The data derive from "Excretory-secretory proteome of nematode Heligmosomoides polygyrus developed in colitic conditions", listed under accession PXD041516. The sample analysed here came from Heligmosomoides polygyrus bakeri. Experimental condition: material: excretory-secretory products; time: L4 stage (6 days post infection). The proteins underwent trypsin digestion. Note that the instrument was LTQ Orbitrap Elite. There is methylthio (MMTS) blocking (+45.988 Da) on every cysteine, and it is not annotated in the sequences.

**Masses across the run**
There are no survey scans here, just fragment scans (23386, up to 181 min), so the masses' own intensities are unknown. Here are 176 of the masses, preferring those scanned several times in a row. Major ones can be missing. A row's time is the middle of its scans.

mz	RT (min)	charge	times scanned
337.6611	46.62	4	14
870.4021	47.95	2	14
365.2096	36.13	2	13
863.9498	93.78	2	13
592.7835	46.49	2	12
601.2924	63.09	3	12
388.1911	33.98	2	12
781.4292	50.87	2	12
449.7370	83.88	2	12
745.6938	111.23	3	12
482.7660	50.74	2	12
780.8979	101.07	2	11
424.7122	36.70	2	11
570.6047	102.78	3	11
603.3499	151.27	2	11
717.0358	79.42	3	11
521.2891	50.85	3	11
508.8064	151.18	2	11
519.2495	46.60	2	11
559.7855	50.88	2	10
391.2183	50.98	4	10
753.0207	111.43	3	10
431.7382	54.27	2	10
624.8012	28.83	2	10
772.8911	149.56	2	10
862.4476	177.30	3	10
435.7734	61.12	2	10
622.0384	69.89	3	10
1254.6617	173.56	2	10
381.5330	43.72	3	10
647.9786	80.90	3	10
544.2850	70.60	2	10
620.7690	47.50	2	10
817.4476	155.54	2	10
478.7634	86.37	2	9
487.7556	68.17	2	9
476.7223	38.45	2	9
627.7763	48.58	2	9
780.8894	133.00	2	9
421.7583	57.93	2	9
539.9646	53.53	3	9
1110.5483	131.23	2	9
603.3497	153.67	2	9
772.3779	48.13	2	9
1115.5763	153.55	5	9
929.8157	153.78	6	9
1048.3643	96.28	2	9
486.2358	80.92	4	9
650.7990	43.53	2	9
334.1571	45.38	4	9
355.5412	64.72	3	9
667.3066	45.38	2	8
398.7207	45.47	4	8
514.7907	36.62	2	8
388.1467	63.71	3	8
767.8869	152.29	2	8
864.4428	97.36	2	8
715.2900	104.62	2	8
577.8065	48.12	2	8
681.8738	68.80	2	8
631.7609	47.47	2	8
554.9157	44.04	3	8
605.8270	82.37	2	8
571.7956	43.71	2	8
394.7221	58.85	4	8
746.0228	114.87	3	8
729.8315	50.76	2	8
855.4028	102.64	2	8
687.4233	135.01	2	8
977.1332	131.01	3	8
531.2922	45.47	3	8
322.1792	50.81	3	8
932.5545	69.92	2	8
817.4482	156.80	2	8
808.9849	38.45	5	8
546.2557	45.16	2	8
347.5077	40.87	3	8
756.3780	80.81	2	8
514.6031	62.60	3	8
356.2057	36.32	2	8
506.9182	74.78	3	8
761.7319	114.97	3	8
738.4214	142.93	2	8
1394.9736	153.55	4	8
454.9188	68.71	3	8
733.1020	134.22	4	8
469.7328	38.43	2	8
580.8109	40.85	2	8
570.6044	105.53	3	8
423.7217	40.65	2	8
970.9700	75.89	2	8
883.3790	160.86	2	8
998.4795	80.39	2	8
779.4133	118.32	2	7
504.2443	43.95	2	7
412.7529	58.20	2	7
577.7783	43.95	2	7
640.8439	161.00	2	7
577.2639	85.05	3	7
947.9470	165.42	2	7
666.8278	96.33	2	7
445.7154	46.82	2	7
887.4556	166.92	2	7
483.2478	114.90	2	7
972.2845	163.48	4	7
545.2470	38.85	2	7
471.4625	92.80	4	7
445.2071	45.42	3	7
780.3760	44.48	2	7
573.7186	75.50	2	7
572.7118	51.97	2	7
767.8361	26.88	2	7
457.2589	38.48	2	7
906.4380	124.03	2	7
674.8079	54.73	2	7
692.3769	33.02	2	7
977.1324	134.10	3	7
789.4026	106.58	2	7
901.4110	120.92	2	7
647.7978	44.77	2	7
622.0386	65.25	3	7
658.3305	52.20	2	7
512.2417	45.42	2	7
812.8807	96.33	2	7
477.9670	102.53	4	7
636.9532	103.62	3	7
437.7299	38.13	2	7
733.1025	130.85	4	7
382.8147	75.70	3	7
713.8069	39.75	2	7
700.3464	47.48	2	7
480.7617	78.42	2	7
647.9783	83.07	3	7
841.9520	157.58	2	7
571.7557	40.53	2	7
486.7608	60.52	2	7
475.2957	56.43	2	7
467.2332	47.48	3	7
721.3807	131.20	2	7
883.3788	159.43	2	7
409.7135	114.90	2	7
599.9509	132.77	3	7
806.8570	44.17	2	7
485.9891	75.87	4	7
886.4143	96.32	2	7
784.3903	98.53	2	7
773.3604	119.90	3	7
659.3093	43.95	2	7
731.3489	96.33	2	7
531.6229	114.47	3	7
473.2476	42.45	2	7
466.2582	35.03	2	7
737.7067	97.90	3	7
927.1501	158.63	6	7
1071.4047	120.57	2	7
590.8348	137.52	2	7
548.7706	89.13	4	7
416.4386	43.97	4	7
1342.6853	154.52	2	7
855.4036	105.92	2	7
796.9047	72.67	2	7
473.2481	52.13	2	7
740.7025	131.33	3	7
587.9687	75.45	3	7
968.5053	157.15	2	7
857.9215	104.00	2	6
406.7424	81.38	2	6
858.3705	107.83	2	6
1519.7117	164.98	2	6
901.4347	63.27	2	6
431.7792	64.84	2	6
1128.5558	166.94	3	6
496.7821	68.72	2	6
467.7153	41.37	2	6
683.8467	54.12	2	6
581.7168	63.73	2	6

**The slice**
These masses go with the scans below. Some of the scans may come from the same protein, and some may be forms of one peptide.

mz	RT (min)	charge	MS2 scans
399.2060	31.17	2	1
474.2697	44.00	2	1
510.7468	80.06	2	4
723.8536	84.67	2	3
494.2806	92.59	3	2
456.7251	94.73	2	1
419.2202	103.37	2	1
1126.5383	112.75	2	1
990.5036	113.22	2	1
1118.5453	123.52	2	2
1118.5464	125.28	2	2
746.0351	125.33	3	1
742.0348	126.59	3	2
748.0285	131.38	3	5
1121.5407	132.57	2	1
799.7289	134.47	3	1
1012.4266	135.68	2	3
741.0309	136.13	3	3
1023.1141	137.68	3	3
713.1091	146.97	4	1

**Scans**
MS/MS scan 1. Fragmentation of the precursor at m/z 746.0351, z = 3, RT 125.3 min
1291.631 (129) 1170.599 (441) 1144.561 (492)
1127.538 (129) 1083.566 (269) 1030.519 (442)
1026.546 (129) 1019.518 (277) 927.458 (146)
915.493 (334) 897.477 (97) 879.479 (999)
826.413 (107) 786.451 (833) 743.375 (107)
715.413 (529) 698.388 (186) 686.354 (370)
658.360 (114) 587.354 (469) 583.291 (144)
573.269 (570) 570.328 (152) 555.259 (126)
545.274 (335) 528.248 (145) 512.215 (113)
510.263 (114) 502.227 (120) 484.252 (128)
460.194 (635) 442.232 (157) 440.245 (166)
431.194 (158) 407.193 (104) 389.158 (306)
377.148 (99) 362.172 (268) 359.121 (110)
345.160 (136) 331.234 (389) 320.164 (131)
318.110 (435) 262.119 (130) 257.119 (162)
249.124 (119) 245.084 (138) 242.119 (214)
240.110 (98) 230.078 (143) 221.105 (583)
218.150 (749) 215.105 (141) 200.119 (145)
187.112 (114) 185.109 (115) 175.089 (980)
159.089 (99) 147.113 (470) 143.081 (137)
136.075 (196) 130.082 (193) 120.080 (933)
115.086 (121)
Rank 1: AAW[Oxidation]DLLGTTFNDEAQQQLAK, 0.90
Annotation: a2 (115.086), imm F (120.080), b2 (143.081), y1 (147.113), y2 (218.150), internal-ND (230.078), internal-TF (249.124), internal-FN (262.119), internal-W[Oxidation]D (318.110), y3 (331.234), b3 (345.160), internal-NDE (359.121), internal-FND (377.148), internal-GTTF (407.193), internal-W[Oxidation]DL (431.194), a5 (545.274), b5-H2O (555.259), y5-NH3 (570.328), b5 (573.269), y5 (587.354), a6 (658.360), b6 (686.354), y6-NH3 (698.388), y6 (715.413), b7 (743.375), y7 (786.451), b8-H2O (826.413), y8-H2O (897.477), y8 (915.493), b9-H2O (927.458), y9 (1030.519), y10-NH3 (1127.538), y10 (1144.561), y11 (1291.631)

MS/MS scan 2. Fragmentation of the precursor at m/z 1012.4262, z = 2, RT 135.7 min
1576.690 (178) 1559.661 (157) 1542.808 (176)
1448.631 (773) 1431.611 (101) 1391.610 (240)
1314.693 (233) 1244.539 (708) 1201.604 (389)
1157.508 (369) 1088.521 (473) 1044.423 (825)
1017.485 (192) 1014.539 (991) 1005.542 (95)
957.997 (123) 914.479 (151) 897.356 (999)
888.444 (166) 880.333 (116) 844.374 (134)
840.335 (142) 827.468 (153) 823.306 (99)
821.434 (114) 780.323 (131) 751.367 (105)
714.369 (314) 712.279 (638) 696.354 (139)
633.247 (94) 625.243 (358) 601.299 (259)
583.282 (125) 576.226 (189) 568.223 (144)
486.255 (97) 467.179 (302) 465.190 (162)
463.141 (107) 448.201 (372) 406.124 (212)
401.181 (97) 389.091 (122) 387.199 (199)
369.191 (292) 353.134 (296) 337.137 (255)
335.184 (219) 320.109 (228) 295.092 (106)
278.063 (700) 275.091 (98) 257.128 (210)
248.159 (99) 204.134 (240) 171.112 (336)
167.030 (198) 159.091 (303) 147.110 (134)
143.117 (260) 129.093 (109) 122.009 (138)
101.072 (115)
Rank 1: GLCQQGFSLFGQSGTNCGK, 0.99
Annotation: imm Q (101.072), a2 (143.117), y1 (147.110), b2 (171.112), y2 (204.134), internal-CQ (278.063), b3 (320.109), y3 (353.134), internal-CQQ (406.124), internal-CQQG (463.141), y4 (467.179), y5 (568.223), b5 (576.226), y6 (625.243), b6 (633.247), y7 (712.279), b7 (780.323), y8-NH3 (823.306), y8 (840.335), y9-NH3 (880.333), y9 (897.356), y10 (1044.423), y11 (1157.508), y12 (1244.539), y13 (1391.610), y14-NH3 (1431.611), y14 (1448.631), y15-NH3 (1559.661), y15 (1576.690)

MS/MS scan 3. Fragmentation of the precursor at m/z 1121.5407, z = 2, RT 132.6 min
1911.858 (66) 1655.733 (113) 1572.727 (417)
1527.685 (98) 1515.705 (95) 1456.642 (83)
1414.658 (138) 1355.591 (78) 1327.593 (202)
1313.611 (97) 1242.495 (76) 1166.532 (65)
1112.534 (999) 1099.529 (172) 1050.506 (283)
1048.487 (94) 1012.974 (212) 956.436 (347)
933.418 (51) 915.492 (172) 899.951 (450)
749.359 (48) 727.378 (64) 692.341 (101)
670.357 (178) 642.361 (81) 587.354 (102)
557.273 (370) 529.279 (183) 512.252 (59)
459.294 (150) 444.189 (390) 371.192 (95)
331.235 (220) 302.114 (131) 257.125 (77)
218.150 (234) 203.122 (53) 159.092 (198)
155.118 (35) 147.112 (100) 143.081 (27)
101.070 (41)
Against scan 1, the neutral mass is about 5.98 Da heavier. The peaks in common include scan 1's b2, y1, y2, y3, y5 and y8.
Rank 1: AAWDLLGTTFNDEAQQQLAK + a sodium ion in place of a proton (+21.982 Da) (site open), 0.90
Annotation: imm Q (101.070), b2 (143.081), y1 (147.112), imm W (159.092), y2 (218.150), internal-QQ (257.125), internal-WD (302.114), y3 (331.235), b4 (444.189), y4 (459.294), a5 (529.279), b5 (557.273), y5 (587.354), a6 (642.361), b6 (670.357), b7 (727.378), y13-H2O++ (749.359), y16++ (899.951), y8 (915.492), y18++ (1050.506), p-H2O++ (1112.534), y11 (1313.611), b12 (1327.593), y12 (1414.658), b13 (1456.642), y13 (1515.705), b14 (1527.685), y14 (1572.727), b15 (1655.733), b17 (1911.858)

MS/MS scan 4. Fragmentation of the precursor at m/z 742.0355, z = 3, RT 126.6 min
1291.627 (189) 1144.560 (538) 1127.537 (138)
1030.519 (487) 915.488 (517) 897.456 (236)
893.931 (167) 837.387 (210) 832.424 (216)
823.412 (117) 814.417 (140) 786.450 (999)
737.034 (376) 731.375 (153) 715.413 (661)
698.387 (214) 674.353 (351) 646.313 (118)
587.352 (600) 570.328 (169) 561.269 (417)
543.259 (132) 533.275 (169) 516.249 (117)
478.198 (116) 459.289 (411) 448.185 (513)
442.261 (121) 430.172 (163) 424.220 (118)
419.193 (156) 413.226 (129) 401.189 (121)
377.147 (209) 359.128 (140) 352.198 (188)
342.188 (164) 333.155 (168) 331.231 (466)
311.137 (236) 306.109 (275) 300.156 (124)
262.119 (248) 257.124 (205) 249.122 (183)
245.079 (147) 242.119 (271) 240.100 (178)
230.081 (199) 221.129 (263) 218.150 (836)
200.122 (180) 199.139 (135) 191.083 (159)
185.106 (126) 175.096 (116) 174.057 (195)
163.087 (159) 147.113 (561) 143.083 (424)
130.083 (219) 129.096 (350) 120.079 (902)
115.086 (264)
Relative to scan 1, the neutral mass is about 12.00 Da lighter. The peaks in common include scan 1's y3, y5, y6, y7, y8, y9, y10 and y11. Moved by the same mass: scan 1's b3 to 333.155, b5 to 561.269, b6 to 674.353, b7 to 731.375.
Rank 1: AAW[Trp->Kynurenin]DLLGTTFNDEAQQQLAK, 0.90
Annotation: a2 (115.086), imm F (120.079), b2 (143.083), y1 (147.113), y2 (218.150), internal-TF-CO (221.129), internal-DE (245.079), internal-TF (249.122), internal-QQ (257.124), internal-AW[Trp->Kynurenin] (262.119), internal-W[Trp->Kynurenin]D (306.109), y3 (331.231), b3 (333.155), internal-AW[Trp->Kynurenin]D (377.147), internal-W[Trp->Kynurenin]DL (419.193), b4-H2O (430.172), y4-NH3 (442.261), b4 (448.185), y4 (459.289), internal-TFND (478.198), a5 (533.275), b5-H2O (543.259), b5 (561.269), y5-NH3 (570.328), y5 (587.352), y11++ (646.313), b6 (674.353), y6-NH3 (698.387), y6 (715.413), b7 (731.375), y7 (786.450), b8-H2O (814.417), y15-H2O++ (823.412), b8 (832.424), y8 (915.488), y9 (1030.519), y10-NH3 (1127.537), y10 (1144.560), y11 (1291.627)

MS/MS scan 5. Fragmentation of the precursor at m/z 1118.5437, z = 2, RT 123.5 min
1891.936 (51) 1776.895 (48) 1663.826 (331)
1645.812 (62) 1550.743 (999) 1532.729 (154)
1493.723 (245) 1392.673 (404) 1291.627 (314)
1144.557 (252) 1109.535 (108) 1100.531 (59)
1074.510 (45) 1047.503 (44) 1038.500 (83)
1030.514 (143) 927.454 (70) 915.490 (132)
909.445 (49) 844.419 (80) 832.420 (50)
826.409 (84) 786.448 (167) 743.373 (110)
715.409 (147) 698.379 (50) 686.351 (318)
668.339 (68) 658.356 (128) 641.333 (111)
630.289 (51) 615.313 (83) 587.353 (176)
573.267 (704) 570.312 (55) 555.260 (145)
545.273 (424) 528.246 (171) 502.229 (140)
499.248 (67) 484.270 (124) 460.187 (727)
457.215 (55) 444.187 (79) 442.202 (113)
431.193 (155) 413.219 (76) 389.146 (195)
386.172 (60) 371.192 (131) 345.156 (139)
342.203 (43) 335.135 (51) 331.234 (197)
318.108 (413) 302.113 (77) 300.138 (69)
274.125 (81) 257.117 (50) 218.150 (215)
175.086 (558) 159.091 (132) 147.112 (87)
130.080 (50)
The same neutral mass as scan 1, in a different charge state, but 2 min earlier. Recurring here: that scan's y3, y5, y6, y7, y8, y9, y10 and y11.
Rank 1: AAW[Oxidation]DLLGTTFNDEAQQQLAK, 0.90
Annotation: y1 (147.112), imm W (159.091), y2 (218.150), internal-W[Oxidation]D (318.108), y3 (331.234), internal-DLL (342.203), b3 (345.156), internal-AW[Oxidation]D (389.146), internal-W[Oxidation]DL (431.193), b4 (460.187), internal-AW[Oxidation]DL (502.229), a5 (545.273), b5-H2O (555.260), b5 (573.267), y5 (587.353), a6 (658.356), b6-H2O (668.339), b6 (686.351), y6-NH3 (698.379), y6 (715.409), b7 (743.373), y7 (786.448), b8-H2O (826.409), y15++ (832.420), b8 (844.419), y8 (915.490), b9-H2O (927.454), y9 (1030.514), y18-H2O++ (1038.500), y18++ (1047.503), p-H2O++ (1109.535), y10 (1144.557), y11 (1291.627), y12 (1392.673), y13 (1493.723), y14-H2O (1532.729), y14 (1550.743), y15-H2O (1645.812), y15 (1663.826), y17 (1891.936)

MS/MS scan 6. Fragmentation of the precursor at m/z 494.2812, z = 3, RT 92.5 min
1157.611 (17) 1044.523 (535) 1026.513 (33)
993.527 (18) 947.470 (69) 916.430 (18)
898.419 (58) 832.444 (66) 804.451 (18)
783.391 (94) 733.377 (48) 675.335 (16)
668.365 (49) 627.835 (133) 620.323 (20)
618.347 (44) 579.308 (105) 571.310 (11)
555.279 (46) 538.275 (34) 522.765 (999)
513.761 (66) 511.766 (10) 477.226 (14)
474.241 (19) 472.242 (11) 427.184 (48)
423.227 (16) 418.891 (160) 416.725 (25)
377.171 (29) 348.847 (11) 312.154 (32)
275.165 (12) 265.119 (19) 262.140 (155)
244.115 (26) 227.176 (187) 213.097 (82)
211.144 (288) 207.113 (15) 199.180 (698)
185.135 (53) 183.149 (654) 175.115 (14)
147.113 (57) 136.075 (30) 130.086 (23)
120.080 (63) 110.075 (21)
Rank 1: IIPLPDVDKIDDK, 0.99
Annotation: y1-NH3 (130.086), y1 (147.113), internal-IP-CO (183.149), a2 (199.180), internal-IP (211.144), b2 (227.176), y2 (262.140), internal-PDV (312.154), y3 (377.171), y7++ (416.725), y11+++ (418.891), internal-PLPD (423.227), internal-PDVD (427.184), y4-H2O (472.242), y8++ (474.241), y9-H2O++ (513.761), y9++ (522.765), internal-PDVDK (555.279), y10++ (579.308), y5 (618.347), y11++ (627.835), internal-PDVDKI (668.365), y6 (733.377), y7 (832.444), y8 (947.470), y9-H2O (1026.513), y9 (1044.523), y10 (1157.611)

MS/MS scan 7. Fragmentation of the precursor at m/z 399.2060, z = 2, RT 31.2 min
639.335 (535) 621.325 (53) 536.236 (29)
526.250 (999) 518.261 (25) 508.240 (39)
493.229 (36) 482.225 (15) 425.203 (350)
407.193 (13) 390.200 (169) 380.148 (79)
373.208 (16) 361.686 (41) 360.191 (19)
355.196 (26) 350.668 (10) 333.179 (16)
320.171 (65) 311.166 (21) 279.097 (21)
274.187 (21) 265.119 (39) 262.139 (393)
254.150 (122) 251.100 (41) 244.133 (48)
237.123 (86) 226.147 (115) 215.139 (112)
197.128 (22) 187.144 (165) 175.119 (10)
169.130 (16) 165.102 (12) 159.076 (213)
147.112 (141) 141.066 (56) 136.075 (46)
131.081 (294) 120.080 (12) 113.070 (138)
Rank 1: GTITYDK, 0.99
Annotation: a2 (131.081), imm Y (136.075), b2-H2O (141.066), y1 (147.112), b2 (159.076), internal-TI-CO (187.144), internal-TI-H2O (197.128), internal-TI (215.139), internal-TY-CO (237.123), b3-H2O (254.150), y2 (262.139), internal-TY (265.119), internal-YD (279.097), y5-H2O++ (311.166), y5++ (320.171), b4-H2O (355.196), y6-H2O++ (361.686), b4 (373.208), internal-TYD (380.148), p-H2O++ (390.200), y3-H2O (407.193), y3 (425.203), internal-ITYD (493.229), y4-H2O (508.240), b5-H2O (518.261), y4 (526.250), y5-H2O (621.325), y5 (639.335)

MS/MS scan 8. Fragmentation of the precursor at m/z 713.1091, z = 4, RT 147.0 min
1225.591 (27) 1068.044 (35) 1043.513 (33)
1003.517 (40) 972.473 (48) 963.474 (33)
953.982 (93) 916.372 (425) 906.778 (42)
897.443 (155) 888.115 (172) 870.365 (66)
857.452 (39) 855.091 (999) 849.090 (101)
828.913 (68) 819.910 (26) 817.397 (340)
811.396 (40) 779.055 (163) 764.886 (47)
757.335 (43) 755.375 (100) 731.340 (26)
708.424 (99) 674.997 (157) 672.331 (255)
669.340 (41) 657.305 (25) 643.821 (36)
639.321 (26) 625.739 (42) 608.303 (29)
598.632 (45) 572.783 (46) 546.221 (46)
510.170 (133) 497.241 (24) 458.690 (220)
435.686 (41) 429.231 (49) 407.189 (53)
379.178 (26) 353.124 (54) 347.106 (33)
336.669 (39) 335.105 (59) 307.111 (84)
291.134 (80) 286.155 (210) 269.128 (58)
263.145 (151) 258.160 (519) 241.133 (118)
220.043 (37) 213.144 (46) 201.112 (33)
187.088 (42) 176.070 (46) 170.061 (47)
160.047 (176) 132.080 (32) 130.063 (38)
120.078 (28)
Rank 1: WVLDAEEVLHQLEAATADGKPEEAAR as its M+1 isotope, 0.99
Annotation: a2 (258.160), b2 (286.155), y6++ (336.669), y8++ (429.231), y11++ (572.783), y17+++ (598.632), y12++ (608.303), y13++ (643.821), y6 (672.331), y21+++ (755.375), y15++ (764.886), y22+++ (779.055), y23+++ (817.397), y16-H2O++ (819.910), y16++ (828.913), y24+++ (855.091), y8 (857.452), y25+++ (888.115), y17++ (897.443), y18++ (953.982), y9 (972.473), y19++ (1003.517), y10 (1043.513), y20++ (1068.044), y23++ (1225.591)

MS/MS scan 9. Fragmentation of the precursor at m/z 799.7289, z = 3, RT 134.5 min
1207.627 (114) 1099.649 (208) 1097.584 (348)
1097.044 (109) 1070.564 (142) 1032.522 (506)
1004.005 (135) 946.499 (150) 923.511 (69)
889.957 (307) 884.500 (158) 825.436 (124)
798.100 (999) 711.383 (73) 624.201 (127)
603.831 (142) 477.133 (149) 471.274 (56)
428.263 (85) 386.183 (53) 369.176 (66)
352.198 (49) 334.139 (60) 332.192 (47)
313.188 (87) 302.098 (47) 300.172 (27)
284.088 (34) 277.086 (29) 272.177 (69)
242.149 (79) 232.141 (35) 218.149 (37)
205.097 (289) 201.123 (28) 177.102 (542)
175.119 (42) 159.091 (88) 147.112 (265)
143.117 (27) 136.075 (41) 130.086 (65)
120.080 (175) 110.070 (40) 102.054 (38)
Rank 1: GFEGDIEDLTLHGEPVGLWNAK, 0.99
Annotation: imm E (102.054), imm H (110.070), imm F (120.080), y1-NH3 (130.086), y1 (147.112), imm W (159.091), a2 (177.102), y2-NH3 (201.123), b2 (205.097), y2 (218.149), internal-LW-CO (272.177), internal-EGD-H2O (284.088), internal-LW (300.172), internal-EGD (302.098), y3 (332.192), b3 (334.139), internal-TLH (352.198), y13++ (711.383), y15++ (825.436), y8 (884.500), y16++ (889.957), y17++ (946.499), y18++ (1004.005), y19++ (1032.522), y10 (1070.564), y20++ (1097.044), y11 (1207.627)

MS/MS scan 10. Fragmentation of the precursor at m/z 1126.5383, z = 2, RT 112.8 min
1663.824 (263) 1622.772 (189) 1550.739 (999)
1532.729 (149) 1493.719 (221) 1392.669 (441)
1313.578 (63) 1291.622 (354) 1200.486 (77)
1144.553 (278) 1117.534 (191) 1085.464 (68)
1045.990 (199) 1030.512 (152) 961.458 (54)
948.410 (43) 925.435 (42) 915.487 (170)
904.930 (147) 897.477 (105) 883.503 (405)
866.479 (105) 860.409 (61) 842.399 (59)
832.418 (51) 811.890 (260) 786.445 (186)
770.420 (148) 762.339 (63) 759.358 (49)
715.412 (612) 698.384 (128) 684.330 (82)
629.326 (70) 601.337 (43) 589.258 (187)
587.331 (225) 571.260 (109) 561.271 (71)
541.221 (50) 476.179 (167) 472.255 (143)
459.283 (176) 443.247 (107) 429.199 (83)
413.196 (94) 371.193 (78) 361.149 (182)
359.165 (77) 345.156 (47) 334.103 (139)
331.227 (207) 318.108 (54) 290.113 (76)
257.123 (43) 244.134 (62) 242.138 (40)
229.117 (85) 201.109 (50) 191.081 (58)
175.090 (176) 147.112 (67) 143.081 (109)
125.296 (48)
Relative to scan 3, this peptide measures about 10.00 Da heavier. Shared peaks include scan 3's b2, y1 and y8.
Rank 1: AAW[Dioxidation]DLLGTTFNDEAQQQLAK, 0.90
Annotation: b2 (143.081), y1 (147.112), internal-DL (229.117), internal-QQ (257.123), internal-AW[Dioxidation] (290.113), internal-W[Dioxidation]D (334.103), b3 (361.149), b4 (476.179), b5 (589.258), b6-H2O (684.330), y6-NH3 (698.384), y6 (715.412), b7 (759.358), y7 (786.445), y15++ (832.418), b8-H2O (842.399), b8 (860.409), y8-H2O (897.477), y8 (915.487), b9 (961.458), y9 (1030.512), p-H2O++ (1117.534), y10 (1144.553), y11 (1291.622), y12 (1392.669), y13 (1493.719), y14-H2O (1532.729), y14 (1550.739), y15 (1663.824)

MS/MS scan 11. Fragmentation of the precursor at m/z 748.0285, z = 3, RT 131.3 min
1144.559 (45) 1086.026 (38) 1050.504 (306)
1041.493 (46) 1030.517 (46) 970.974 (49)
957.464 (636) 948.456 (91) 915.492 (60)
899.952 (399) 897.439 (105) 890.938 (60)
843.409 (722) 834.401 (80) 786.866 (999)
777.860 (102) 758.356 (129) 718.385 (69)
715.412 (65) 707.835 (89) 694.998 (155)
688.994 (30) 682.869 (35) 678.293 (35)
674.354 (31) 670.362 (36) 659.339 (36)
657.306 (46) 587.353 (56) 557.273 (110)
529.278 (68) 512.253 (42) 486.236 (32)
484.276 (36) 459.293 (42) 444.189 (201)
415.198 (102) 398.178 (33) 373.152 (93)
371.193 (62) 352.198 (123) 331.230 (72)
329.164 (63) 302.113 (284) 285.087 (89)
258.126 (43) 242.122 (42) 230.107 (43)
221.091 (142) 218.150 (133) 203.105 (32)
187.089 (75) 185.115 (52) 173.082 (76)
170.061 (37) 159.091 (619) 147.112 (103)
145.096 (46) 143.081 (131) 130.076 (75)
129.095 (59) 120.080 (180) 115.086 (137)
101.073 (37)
Rank 1: unassigned

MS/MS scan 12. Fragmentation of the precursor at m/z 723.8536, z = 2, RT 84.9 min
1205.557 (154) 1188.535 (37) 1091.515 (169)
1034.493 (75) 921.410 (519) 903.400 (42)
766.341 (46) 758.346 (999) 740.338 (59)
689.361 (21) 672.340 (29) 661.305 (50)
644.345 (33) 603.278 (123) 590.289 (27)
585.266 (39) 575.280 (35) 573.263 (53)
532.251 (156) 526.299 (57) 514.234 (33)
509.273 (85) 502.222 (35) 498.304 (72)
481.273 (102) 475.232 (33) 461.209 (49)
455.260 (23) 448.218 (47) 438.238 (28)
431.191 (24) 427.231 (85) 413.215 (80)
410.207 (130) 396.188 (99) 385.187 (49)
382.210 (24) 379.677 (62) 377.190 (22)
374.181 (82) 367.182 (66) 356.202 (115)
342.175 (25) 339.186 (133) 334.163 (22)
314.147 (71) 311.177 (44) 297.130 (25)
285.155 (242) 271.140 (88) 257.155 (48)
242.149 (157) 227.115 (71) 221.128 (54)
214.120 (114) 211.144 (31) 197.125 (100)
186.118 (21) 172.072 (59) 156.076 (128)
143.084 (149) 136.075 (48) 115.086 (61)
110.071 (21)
Rank 1: AAVNGLYPEGTFAH, 0.99
Annotation: imm H (110.071), a2 (115.086), imm Y (136.075), y1 (156.076), internal-NG (172.072), internal-VN (214.120), y2 (227.115), b3 (242.149), internal-VNG (271.140), internal-AVN (285.155), internal-AVNG (342.175), y3 (374.181), y7++ (379.677), b5-NH3 (396.188), b5 (413.215), internal-NGLY (448.218), y8++ (461.209), y4 (475.232), a6 (498.304), b6-NH3 (509.273), b6 (526.299), y5 (532.251), y11++ (603.278), b7-NH3 (672.340), b7 (689.361), y7-H2O (740.338), y7 (758.346), y8-H2O (903.400), y8 (921.410), y9 (1034.493), y10 (1091.515), y11-NH3 (1188.535), y11 (1205.557)

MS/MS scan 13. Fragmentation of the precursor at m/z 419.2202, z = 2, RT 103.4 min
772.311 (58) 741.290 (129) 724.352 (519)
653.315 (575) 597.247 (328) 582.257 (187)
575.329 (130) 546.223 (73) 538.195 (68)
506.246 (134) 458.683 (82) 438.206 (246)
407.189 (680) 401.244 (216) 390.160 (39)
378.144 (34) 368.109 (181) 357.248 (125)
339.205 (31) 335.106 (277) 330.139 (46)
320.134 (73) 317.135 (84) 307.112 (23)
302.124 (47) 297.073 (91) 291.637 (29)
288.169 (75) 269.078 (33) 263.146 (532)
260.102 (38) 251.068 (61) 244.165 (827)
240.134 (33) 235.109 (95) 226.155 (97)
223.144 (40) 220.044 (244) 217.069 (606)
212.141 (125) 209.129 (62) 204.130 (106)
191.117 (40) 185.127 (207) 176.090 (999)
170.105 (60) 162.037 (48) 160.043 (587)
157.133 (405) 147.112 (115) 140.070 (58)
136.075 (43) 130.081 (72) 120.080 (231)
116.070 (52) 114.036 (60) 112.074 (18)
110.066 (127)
Rank 1: LAFCLPK, 0.99
Annotation: imm F (120.080), y1 (147.112), a2 (157.133), b2 (185.127), y2-H2O (226.155), y2 (244.165), y3 (357.248), internal-AFC (368.109), y4 (506.246), y5 (653.315), y6 (724.352)

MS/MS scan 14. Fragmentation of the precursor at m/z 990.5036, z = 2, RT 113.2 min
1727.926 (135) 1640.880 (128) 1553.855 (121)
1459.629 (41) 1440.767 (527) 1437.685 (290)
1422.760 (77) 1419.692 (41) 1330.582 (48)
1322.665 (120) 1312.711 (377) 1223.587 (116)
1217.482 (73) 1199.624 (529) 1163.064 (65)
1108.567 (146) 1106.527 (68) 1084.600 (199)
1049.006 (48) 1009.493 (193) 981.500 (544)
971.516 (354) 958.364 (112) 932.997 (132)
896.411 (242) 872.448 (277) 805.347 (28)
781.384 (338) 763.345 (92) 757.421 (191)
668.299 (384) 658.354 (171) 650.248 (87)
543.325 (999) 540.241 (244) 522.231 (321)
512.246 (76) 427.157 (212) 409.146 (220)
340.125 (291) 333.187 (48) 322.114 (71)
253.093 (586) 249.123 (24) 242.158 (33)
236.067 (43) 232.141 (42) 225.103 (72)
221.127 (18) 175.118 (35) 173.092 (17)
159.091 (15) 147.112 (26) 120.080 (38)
Rank 1: DHSSIQIDIVDVDPITGR, 0.99
Annotation: y1 (175.118), y2 (232.141), b2 (253.093), b3-H2O (322.114), y3 (333.187), b3 (340.125), b4-H2O (409.146), b4 (427.157), a5 (512.246), b5-H2O (522.231), b5 (540.241), y5 (543.325), y6 (658.354), b6 (668.299), y7 (757.421), b7 (781.384), y8 (872.448), b8 (896.411), y17++ (932.997), y9 (971.516), p-H2O++ (981.500), b9 (1009.493), y10 (1084.600), b10 (1108.567), y11 (1199.624), b11 (1223.587), y12 (1312.711), b12 (1322.665), y13-H2O (1422.760), b13 (1437.685), y13 (1440.767), y14 (1553.855), y15 (1640.880), y16 (1727.926)

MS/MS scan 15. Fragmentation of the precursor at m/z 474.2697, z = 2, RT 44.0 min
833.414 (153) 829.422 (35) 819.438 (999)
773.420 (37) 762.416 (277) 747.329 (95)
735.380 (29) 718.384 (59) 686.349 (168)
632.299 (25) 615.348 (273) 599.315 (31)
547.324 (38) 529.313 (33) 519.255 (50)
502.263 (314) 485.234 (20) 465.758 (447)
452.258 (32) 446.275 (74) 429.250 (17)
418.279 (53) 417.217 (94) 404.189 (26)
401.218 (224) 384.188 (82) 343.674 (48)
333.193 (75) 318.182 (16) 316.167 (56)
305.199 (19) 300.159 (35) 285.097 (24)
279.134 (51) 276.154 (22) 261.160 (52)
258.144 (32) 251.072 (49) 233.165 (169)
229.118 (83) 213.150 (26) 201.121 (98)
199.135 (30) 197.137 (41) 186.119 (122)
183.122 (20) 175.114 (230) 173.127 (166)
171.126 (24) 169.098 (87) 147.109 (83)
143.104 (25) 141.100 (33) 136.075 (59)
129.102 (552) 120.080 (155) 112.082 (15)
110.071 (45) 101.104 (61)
Rank 1: KGFLTPER, 0.99
Annotation: imm F (120.080), b2-NH3 (169.098), internal-FL-CO (233.165), internal-FL (261.160), a3 (305.199), b3-NH3 (316.167), internal-GFL (318.182), b3 (333.193), y3-NH3 (384.188), y3 (401.218), a4 (418.279), b4-NH3 (429.250), b4 (446.275), p-NH3++ (465.758), y4-NH3 (485.234), y4 (502.263), b5-H2O (529.313), b5 (547.324), y5 (615.348), y6 (762.416), b7 (773.420), y7 (819.438)

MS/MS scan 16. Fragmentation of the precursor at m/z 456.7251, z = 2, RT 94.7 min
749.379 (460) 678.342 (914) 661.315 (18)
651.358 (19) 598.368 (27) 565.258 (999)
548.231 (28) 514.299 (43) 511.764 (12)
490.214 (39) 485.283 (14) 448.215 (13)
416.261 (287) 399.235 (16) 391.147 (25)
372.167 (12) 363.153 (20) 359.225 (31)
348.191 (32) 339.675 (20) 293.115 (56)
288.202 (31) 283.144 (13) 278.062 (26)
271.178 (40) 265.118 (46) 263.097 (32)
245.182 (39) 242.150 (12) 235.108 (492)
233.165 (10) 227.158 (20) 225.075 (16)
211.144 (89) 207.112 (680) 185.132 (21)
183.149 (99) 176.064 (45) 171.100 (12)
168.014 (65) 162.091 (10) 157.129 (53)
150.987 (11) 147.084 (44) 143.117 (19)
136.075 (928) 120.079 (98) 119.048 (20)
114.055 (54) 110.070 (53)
Rank 1: YAICGALR, 0.99
Annotation: imm Y (136.075), a2 (207.112), b2 (235.108), internal-GAL (242.150), y2-NH3 (271.178), internal-CGA (278.062), y2 (288.202), y6++ (339.675), b3 (348.191), internal-AICG (391.147), y4-NH3 (399.235), y4 (416.261), p-NH3++ (448.215), y5-NH3 (548.231), y5 (565.258), y6-NH3 (661.315), y6 (678.342), y7 (749.379)

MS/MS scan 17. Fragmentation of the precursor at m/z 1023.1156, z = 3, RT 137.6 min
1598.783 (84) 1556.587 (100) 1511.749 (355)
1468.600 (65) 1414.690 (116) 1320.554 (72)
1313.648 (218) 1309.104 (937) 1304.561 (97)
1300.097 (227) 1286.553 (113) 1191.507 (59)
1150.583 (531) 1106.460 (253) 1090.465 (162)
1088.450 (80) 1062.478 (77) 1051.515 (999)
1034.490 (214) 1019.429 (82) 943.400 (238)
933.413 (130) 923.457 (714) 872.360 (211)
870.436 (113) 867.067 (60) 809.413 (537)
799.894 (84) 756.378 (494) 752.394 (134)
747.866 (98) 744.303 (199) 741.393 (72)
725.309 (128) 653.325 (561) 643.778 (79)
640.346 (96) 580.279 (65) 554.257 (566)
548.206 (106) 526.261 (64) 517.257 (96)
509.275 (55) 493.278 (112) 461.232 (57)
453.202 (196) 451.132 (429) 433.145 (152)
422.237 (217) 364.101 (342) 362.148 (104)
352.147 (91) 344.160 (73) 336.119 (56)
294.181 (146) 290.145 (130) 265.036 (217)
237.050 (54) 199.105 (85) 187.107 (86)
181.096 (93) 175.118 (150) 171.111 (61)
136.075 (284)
Rank 1: CDVSPPVQAFTECSPTYVQNGVVTYDR, 0.99
Annotation: imm Y (136.075), y1 (175.118), internal-VS (187.107), y2 (290.145), internal-PPV (294.181), b3 (364.101), internal-PPVQ (422.237), b4 (451.132), internal-PPVQA (493.278), y9-H2O++ (517.257), y9++ (526.261), y4 (554.257), internal-PPVQAF (640.346), y5 (653.325), b7 (744.303), y13-NH3++ (747.866), y6 (752.394), y13++ (756.378), y14++ (799.894), y7 (809.413), b8 (872.360), y8 (923.457), b9 (943.400), y9-NH3 (1034.490), y9 (1051.515), a10 (1062.478), b10 (1090.465), y10 (1150.583), b11 (1191.507), y23-H2O++ (1300.097), y23++ (1309.104), y11 (1313.648), b12 (1320.554), y12 (1414.690), y13 (1511.749), b14 (1556.587), y14 (1598.783)

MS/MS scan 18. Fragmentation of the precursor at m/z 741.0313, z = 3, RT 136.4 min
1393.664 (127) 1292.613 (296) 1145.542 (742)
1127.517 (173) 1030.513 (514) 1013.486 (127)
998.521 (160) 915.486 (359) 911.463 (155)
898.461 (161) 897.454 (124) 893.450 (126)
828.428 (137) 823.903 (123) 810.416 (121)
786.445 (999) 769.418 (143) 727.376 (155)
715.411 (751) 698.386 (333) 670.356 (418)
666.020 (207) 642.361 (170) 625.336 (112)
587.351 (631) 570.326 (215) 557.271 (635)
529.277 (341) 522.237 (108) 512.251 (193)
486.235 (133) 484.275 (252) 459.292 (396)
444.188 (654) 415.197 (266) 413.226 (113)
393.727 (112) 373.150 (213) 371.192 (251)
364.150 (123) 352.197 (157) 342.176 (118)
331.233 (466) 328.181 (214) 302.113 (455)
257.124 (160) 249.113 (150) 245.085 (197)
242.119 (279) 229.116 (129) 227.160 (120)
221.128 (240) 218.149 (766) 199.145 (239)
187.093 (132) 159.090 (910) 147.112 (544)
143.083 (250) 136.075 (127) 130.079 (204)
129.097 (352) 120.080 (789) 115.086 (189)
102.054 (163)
Compared with scan 4, this peptide measures about 3.01 Da lighter. Shared peaks include that scan's y2, y3, y4, y5, y6, y7, y8 and y9.
Rank 1: AAWDLLGTTFN[Deamidated]DEAQQQLAK, 0.99
Annotation: imm E (102.054), a2 (115.086), imm F (120.080), b2 (143.083), y1 (147.112), imm W (159.090), y2 (218.149), internal-QQ (257.124), internal-WD (302.113), y3 (331.233), internal-TFN[Deamidated] (364.150), internal-AWD (373.150), y7++ (393.727), internal-WDL (415.197), b4 (444.188), y4 (459.292), internal-AWDL (486.235), a5 (529.277), b5 (557.271), y5-NH3 (570.326), y5 (587.351), a6 (642.361), b6 (670.356), y6-NH3 (698.386), y6 (715.411), b7 (727.376), y7-NH3 (769.418), y7 (786.445), b8-H2O (810.416), y15-H2O++ (823.903), b8 (828.428), y8-NH3 (898.461), b9-H2O (911.463), y8 (915.486), y9-NH3 (1013.486), y9 (1030.513), y10 (1145.542), y11 (1292.613), y12 (1393.664)

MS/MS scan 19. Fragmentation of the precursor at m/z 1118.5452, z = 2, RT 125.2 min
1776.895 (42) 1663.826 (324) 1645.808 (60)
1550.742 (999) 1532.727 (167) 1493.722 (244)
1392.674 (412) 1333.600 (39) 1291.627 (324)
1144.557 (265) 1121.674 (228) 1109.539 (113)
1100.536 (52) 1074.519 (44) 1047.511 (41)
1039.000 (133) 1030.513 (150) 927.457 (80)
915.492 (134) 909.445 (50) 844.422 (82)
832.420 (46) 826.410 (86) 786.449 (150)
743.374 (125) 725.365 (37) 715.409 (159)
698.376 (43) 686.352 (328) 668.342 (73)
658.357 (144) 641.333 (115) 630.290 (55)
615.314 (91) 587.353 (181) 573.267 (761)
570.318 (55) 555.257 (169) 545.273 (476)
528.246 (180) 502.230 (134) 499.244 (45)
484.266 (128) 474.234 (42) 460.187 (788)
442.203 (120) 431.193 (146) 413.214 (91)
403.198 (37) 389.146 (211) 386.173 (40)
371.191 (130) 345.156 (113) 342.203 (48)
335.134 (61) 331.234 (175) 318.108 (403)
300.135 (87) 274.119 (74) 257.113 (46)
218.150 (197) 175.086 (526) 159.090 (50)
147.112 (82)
Same precursor as scan 5, but 2 min later. Recurring here: scan 5's y10, y11, y12, y13, y14, y15, y15++ and y18++.
Rank 1: AAW[Oxidation]DLLGTTFNDEAQQQLAK, 0.90
Annotation: y1 (147.112), imm W (159.090), y2 (218.150), internal-AW[Oxidation] (274.119), internal-W[Oxidation]D (318.108), y3 (331.234), internal-DLL (342.203), b3 (345.156), internal-AW[Oxidation]D (389.146), internal-W[Oxidation]DL (431.193), b4 (460.187), internal-AW[Oxidation]DL (502.230), a5 (545.273), b5-H2O (555.257), b5 (573.267), y5 (587.353), a6 (658.357), b6-H2O (668.342), b6 (686.352), y6-NH3 (698.376), y6 (715.409), b7-H2O (725.365), b7 (743.374), y7 (786.449), b8-H2O (826.410), y15++ (832.420), b8 (844.422), y8 (915.492), b9-H2O (927.457), y9 (1030.513), y18-NH3++ (1039.000), y18++ (1047.511), b10-H2O (1074.519), p-H2O++ (1109.539), y10 (1144.557), y11 (1291.627), y12 (1392.674), y13 (1493.722), y14-H2O (1532.727), y14 (1550.742), y15-H2O (1645.808), y15 (1663.826)

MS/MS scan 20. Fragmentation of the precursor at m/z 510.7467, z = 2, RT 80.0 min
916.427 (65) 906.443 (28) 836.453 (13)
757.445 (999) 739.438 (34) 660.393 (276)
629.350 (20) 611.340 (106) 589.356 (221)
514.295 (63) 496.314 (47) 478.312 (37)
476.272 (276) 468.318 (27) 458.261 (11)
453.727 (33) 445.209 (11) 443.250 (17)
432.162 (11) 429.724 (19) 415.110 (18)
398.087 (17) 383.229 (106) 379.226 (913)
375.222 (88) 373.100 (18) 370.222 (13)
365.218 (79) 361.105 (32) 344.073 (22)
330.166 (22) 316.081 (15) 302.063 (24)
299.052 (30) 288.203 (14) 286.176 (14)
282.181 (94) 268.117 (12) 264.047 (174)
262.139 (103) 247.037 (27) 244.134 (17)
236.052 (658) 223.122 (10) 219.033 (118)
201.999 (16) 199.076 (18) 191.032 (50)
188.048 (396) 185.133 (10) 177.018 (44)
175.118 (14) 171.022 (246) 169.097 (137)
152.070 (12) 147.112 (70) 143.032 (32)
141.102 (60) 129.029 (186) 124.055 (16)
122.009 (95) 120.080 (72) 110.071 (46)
Rank 1: NCPAITLDK, 0.99
Annotation: internal-PA-CO (141.102), y1 (147.112), internal-PA (169.097), a2 (236.052), y2 (262.139), b2 (264.047), internal-PAI (282.181), y5-H2O++ (286.176), internal-TLD (330.166), b3-NH3 (344.073), y7-H2O++ (370.222), y3 (375.222), y7++ (379.226), internal-PAIT (383.229), b4-NH3 (415.110), internal-ITLD (443.250), y8-NH3++ (445.209), y8++ (453.727), y4-H2O (458.261), y4 (476.272), internal-PAITL (496.314), y5 (589.356), internal-PAITLD (611.340), y6 (660.393), y7-H2O (739.438), y7 (757.445), y8 (906.443)

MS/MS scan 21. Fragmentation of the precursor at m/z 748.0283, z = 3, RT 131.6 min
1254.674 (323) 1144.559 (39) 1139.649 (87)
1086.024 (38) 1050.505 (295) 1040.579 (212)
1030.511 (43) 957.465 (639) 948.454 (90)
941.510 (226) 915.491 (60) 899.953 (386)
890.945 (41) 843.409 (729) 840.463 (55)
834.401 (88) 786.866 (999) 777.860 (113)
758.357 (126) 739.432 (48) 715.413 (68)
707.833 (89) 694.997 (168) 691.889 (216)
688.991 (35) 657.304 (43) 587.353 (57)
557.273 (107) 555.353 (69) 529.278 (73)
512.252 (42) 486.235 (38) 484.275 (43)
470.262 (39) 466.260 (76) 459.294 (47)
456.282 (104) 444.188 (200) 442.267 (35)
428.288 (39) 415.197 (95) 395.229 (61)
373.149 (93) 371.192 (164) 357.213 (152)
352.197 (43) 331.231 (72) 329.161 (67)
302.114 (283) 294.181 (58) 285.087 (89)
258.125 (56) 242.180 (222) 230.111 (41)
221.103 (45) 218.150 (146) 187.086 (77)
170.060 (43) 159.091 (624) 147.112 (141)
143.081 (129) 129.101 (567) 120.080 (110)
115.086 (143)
Rank 1: no peptide assigned

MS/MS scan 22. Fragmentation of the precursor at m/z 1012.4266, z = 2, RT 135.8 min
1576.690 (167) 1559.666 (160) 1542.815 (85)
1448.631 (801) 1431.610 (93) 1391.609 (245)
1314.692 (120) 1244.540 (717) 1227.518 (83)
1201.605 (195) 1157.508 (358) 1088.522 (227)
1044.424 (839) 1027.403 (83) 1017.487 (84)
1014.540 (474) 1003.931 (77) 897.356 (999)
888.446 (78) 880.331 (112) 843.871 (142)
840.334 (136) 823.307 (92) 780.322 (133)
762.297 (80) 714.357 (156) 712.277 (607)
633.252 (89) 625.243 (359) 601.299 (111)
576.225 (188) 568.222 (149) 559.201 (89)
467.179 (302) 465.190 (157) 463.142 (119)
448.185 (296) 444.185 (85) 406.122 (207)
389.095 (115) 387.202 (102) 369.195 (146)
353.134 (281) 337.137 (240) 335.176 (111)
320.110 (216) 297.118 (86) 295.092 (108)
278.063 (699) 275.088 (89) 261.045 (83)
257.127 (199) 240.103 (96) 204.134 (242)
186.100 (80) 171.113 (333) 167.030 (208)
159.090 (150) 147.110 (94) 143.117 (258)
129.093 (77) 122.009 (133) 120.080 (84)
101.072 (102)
Same precursor as scan 2 and at about the same time. The peaks in common include scan 2's y8, y9, y10, y11, y12, y13, y14 and y15.
Rank 1: GLCQQGFSLFGQSGTNCGK, 0.99
Annotation: imm Q (101.072), imm F (120.080), a2 (143.117), y1 (147.110), b2 (171.113), y2 (204.134), internal-QQ (257.127), internal-CQ (278.063), b3 (320.110), y3 (353.134), internal-CQQ (406.122), internal-CQQG (463.142), y4 (467.179), b5-NH3 (559.201), y5 (568.222), b5 (576.225), y6 (625.243), b6 (633.252), y7 (712.277), b7 (780.322), y8-NH3 (823.307), y8 (840.334), y16-H2O++ (843.871), y9-NH3 (880.331), y9 (897.356), y10-NH3 (1027.403), y10 (1044.424), y11 (1157.508), y12-NH3 (1227.518), y12 (1244.540), y13 (1391.609), y14-NH3 (1431.610), y14 (1448.631), y15-NH3 (1559.666), y15 (1576.690)

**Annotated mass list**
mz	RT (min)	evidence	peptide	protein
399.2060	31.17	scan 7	GTITYDK	Sushi domain-containing protein (A0A183F8Q1)
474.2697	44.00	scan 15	KGFLTPER	Troponin I 4 (A0A183FGS2)
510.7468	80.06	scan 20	NCPAITLDK	Sushi domain-containing protein (A0A183F8Q1)
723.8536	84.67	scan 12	AAVNGLYPEGTFAH	Sushi domain-containing protein (A0A183F8Q1)
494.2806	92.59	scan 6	IIPLPDVDKIDDK	a variant or close relative of Troponin I 4 (A0A183FGS2)
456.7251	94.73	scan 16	YAICGALR	Derlin (A0A3P8DQD8)
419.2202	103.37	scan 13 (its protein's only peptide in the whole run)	LAFCLPK	Uncharacterized protein (A0A183G439) (rests on one peptide)
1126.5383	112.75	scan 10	AAW[Dioxidation]DLLGTTFNDEAQQQLAK	GLOBIN domain-containing protein (A0A183GH14)
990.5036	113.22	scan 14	DHSSIQIDIVDVDPITGR	Derlin (A0A3P8DQD8)
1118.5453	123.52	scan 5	AAW[Oxidation]DLLGTTFNDEAQQQLAK	GLOBIN domain-containing protein (A0A183GH14)
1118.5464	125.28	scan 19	AAW[Oxidation]DLLGTTFNDEAQQQLAK	GLOBIN domain-containing protein (A0A183GH14)
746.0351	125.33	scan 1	AAW[Oxidation]DLLGTTFNDEAQQQLAK	GLOBIN domain-containing protein (A0A183GH14)
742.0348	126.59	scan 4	AAW[Trp->Kynurenin]DLLGTTFNDEAQQQLAK	GLOBIN domain-containing protein (A0A183GH14)
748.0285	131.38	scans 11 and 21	unknown	-
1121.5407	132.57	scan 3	AAWDLLGTTFNDEAQQQLAK with a sodium ion in place of a proton (+21.982 Da); the site is not settled	GLOBIN domain-containing protein (A0A183GH14)
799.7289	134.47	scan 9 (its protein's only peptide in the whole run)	GFEGDIEDLTLHGEPVGLWNAK	Laminin-like protein epi-1 (A0A3P8ALL3) (rests on one peptide)
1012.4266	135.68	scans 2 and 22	GLCQQGFSLFGQSGTNCGK	Sushi domain-containing protein (A0A183F8Q1)
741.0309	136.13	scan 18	AAWDLLGTTFN[Deamidated]DEAQQQLAK	GLOBIN domain-containing protein (A0A183GH14)
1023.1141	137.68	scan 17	CDVSPPVQAFTECSPTYVQNGVVTYDR	Sushi domain-containing protein (A0A183F8Q1)
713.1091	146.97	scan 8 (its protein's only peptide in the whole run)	WVLDAEEVLHQLEAATADGKPEEAAR as its M+1 isotope	Laminin-like protein epi-1 (A0A3P8ALL3) (rests on one peptide)

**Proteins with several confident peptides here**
- Scans 2, 7, 12, 17, 20 and 22: 5 peptides of Sushi domain-containing protein (HPBE_LOCUS2544, A0A183F8Q1). These scans cover residues 17-65 and 76-102 of its 133 residues.
- Scans 6 and 15: 2 peptides of Troponin I 4 (A0A183FGS2) or of its close relatives.
- Scans 8 and 9: 2 peptides of Laminin-like protein epi-1 (HPBE_LOCUS13574, A0A3P8ALL3). These scans cover residues 2046-2071 and 2381-2402 of its 3110 residues.
- Scans 14 and 16: 2 peptides of Derlin (HPBE_LOCUS22727, A0A3P8DQD8). These scans cover residues 254-271 and 280-287 of its 310 residues.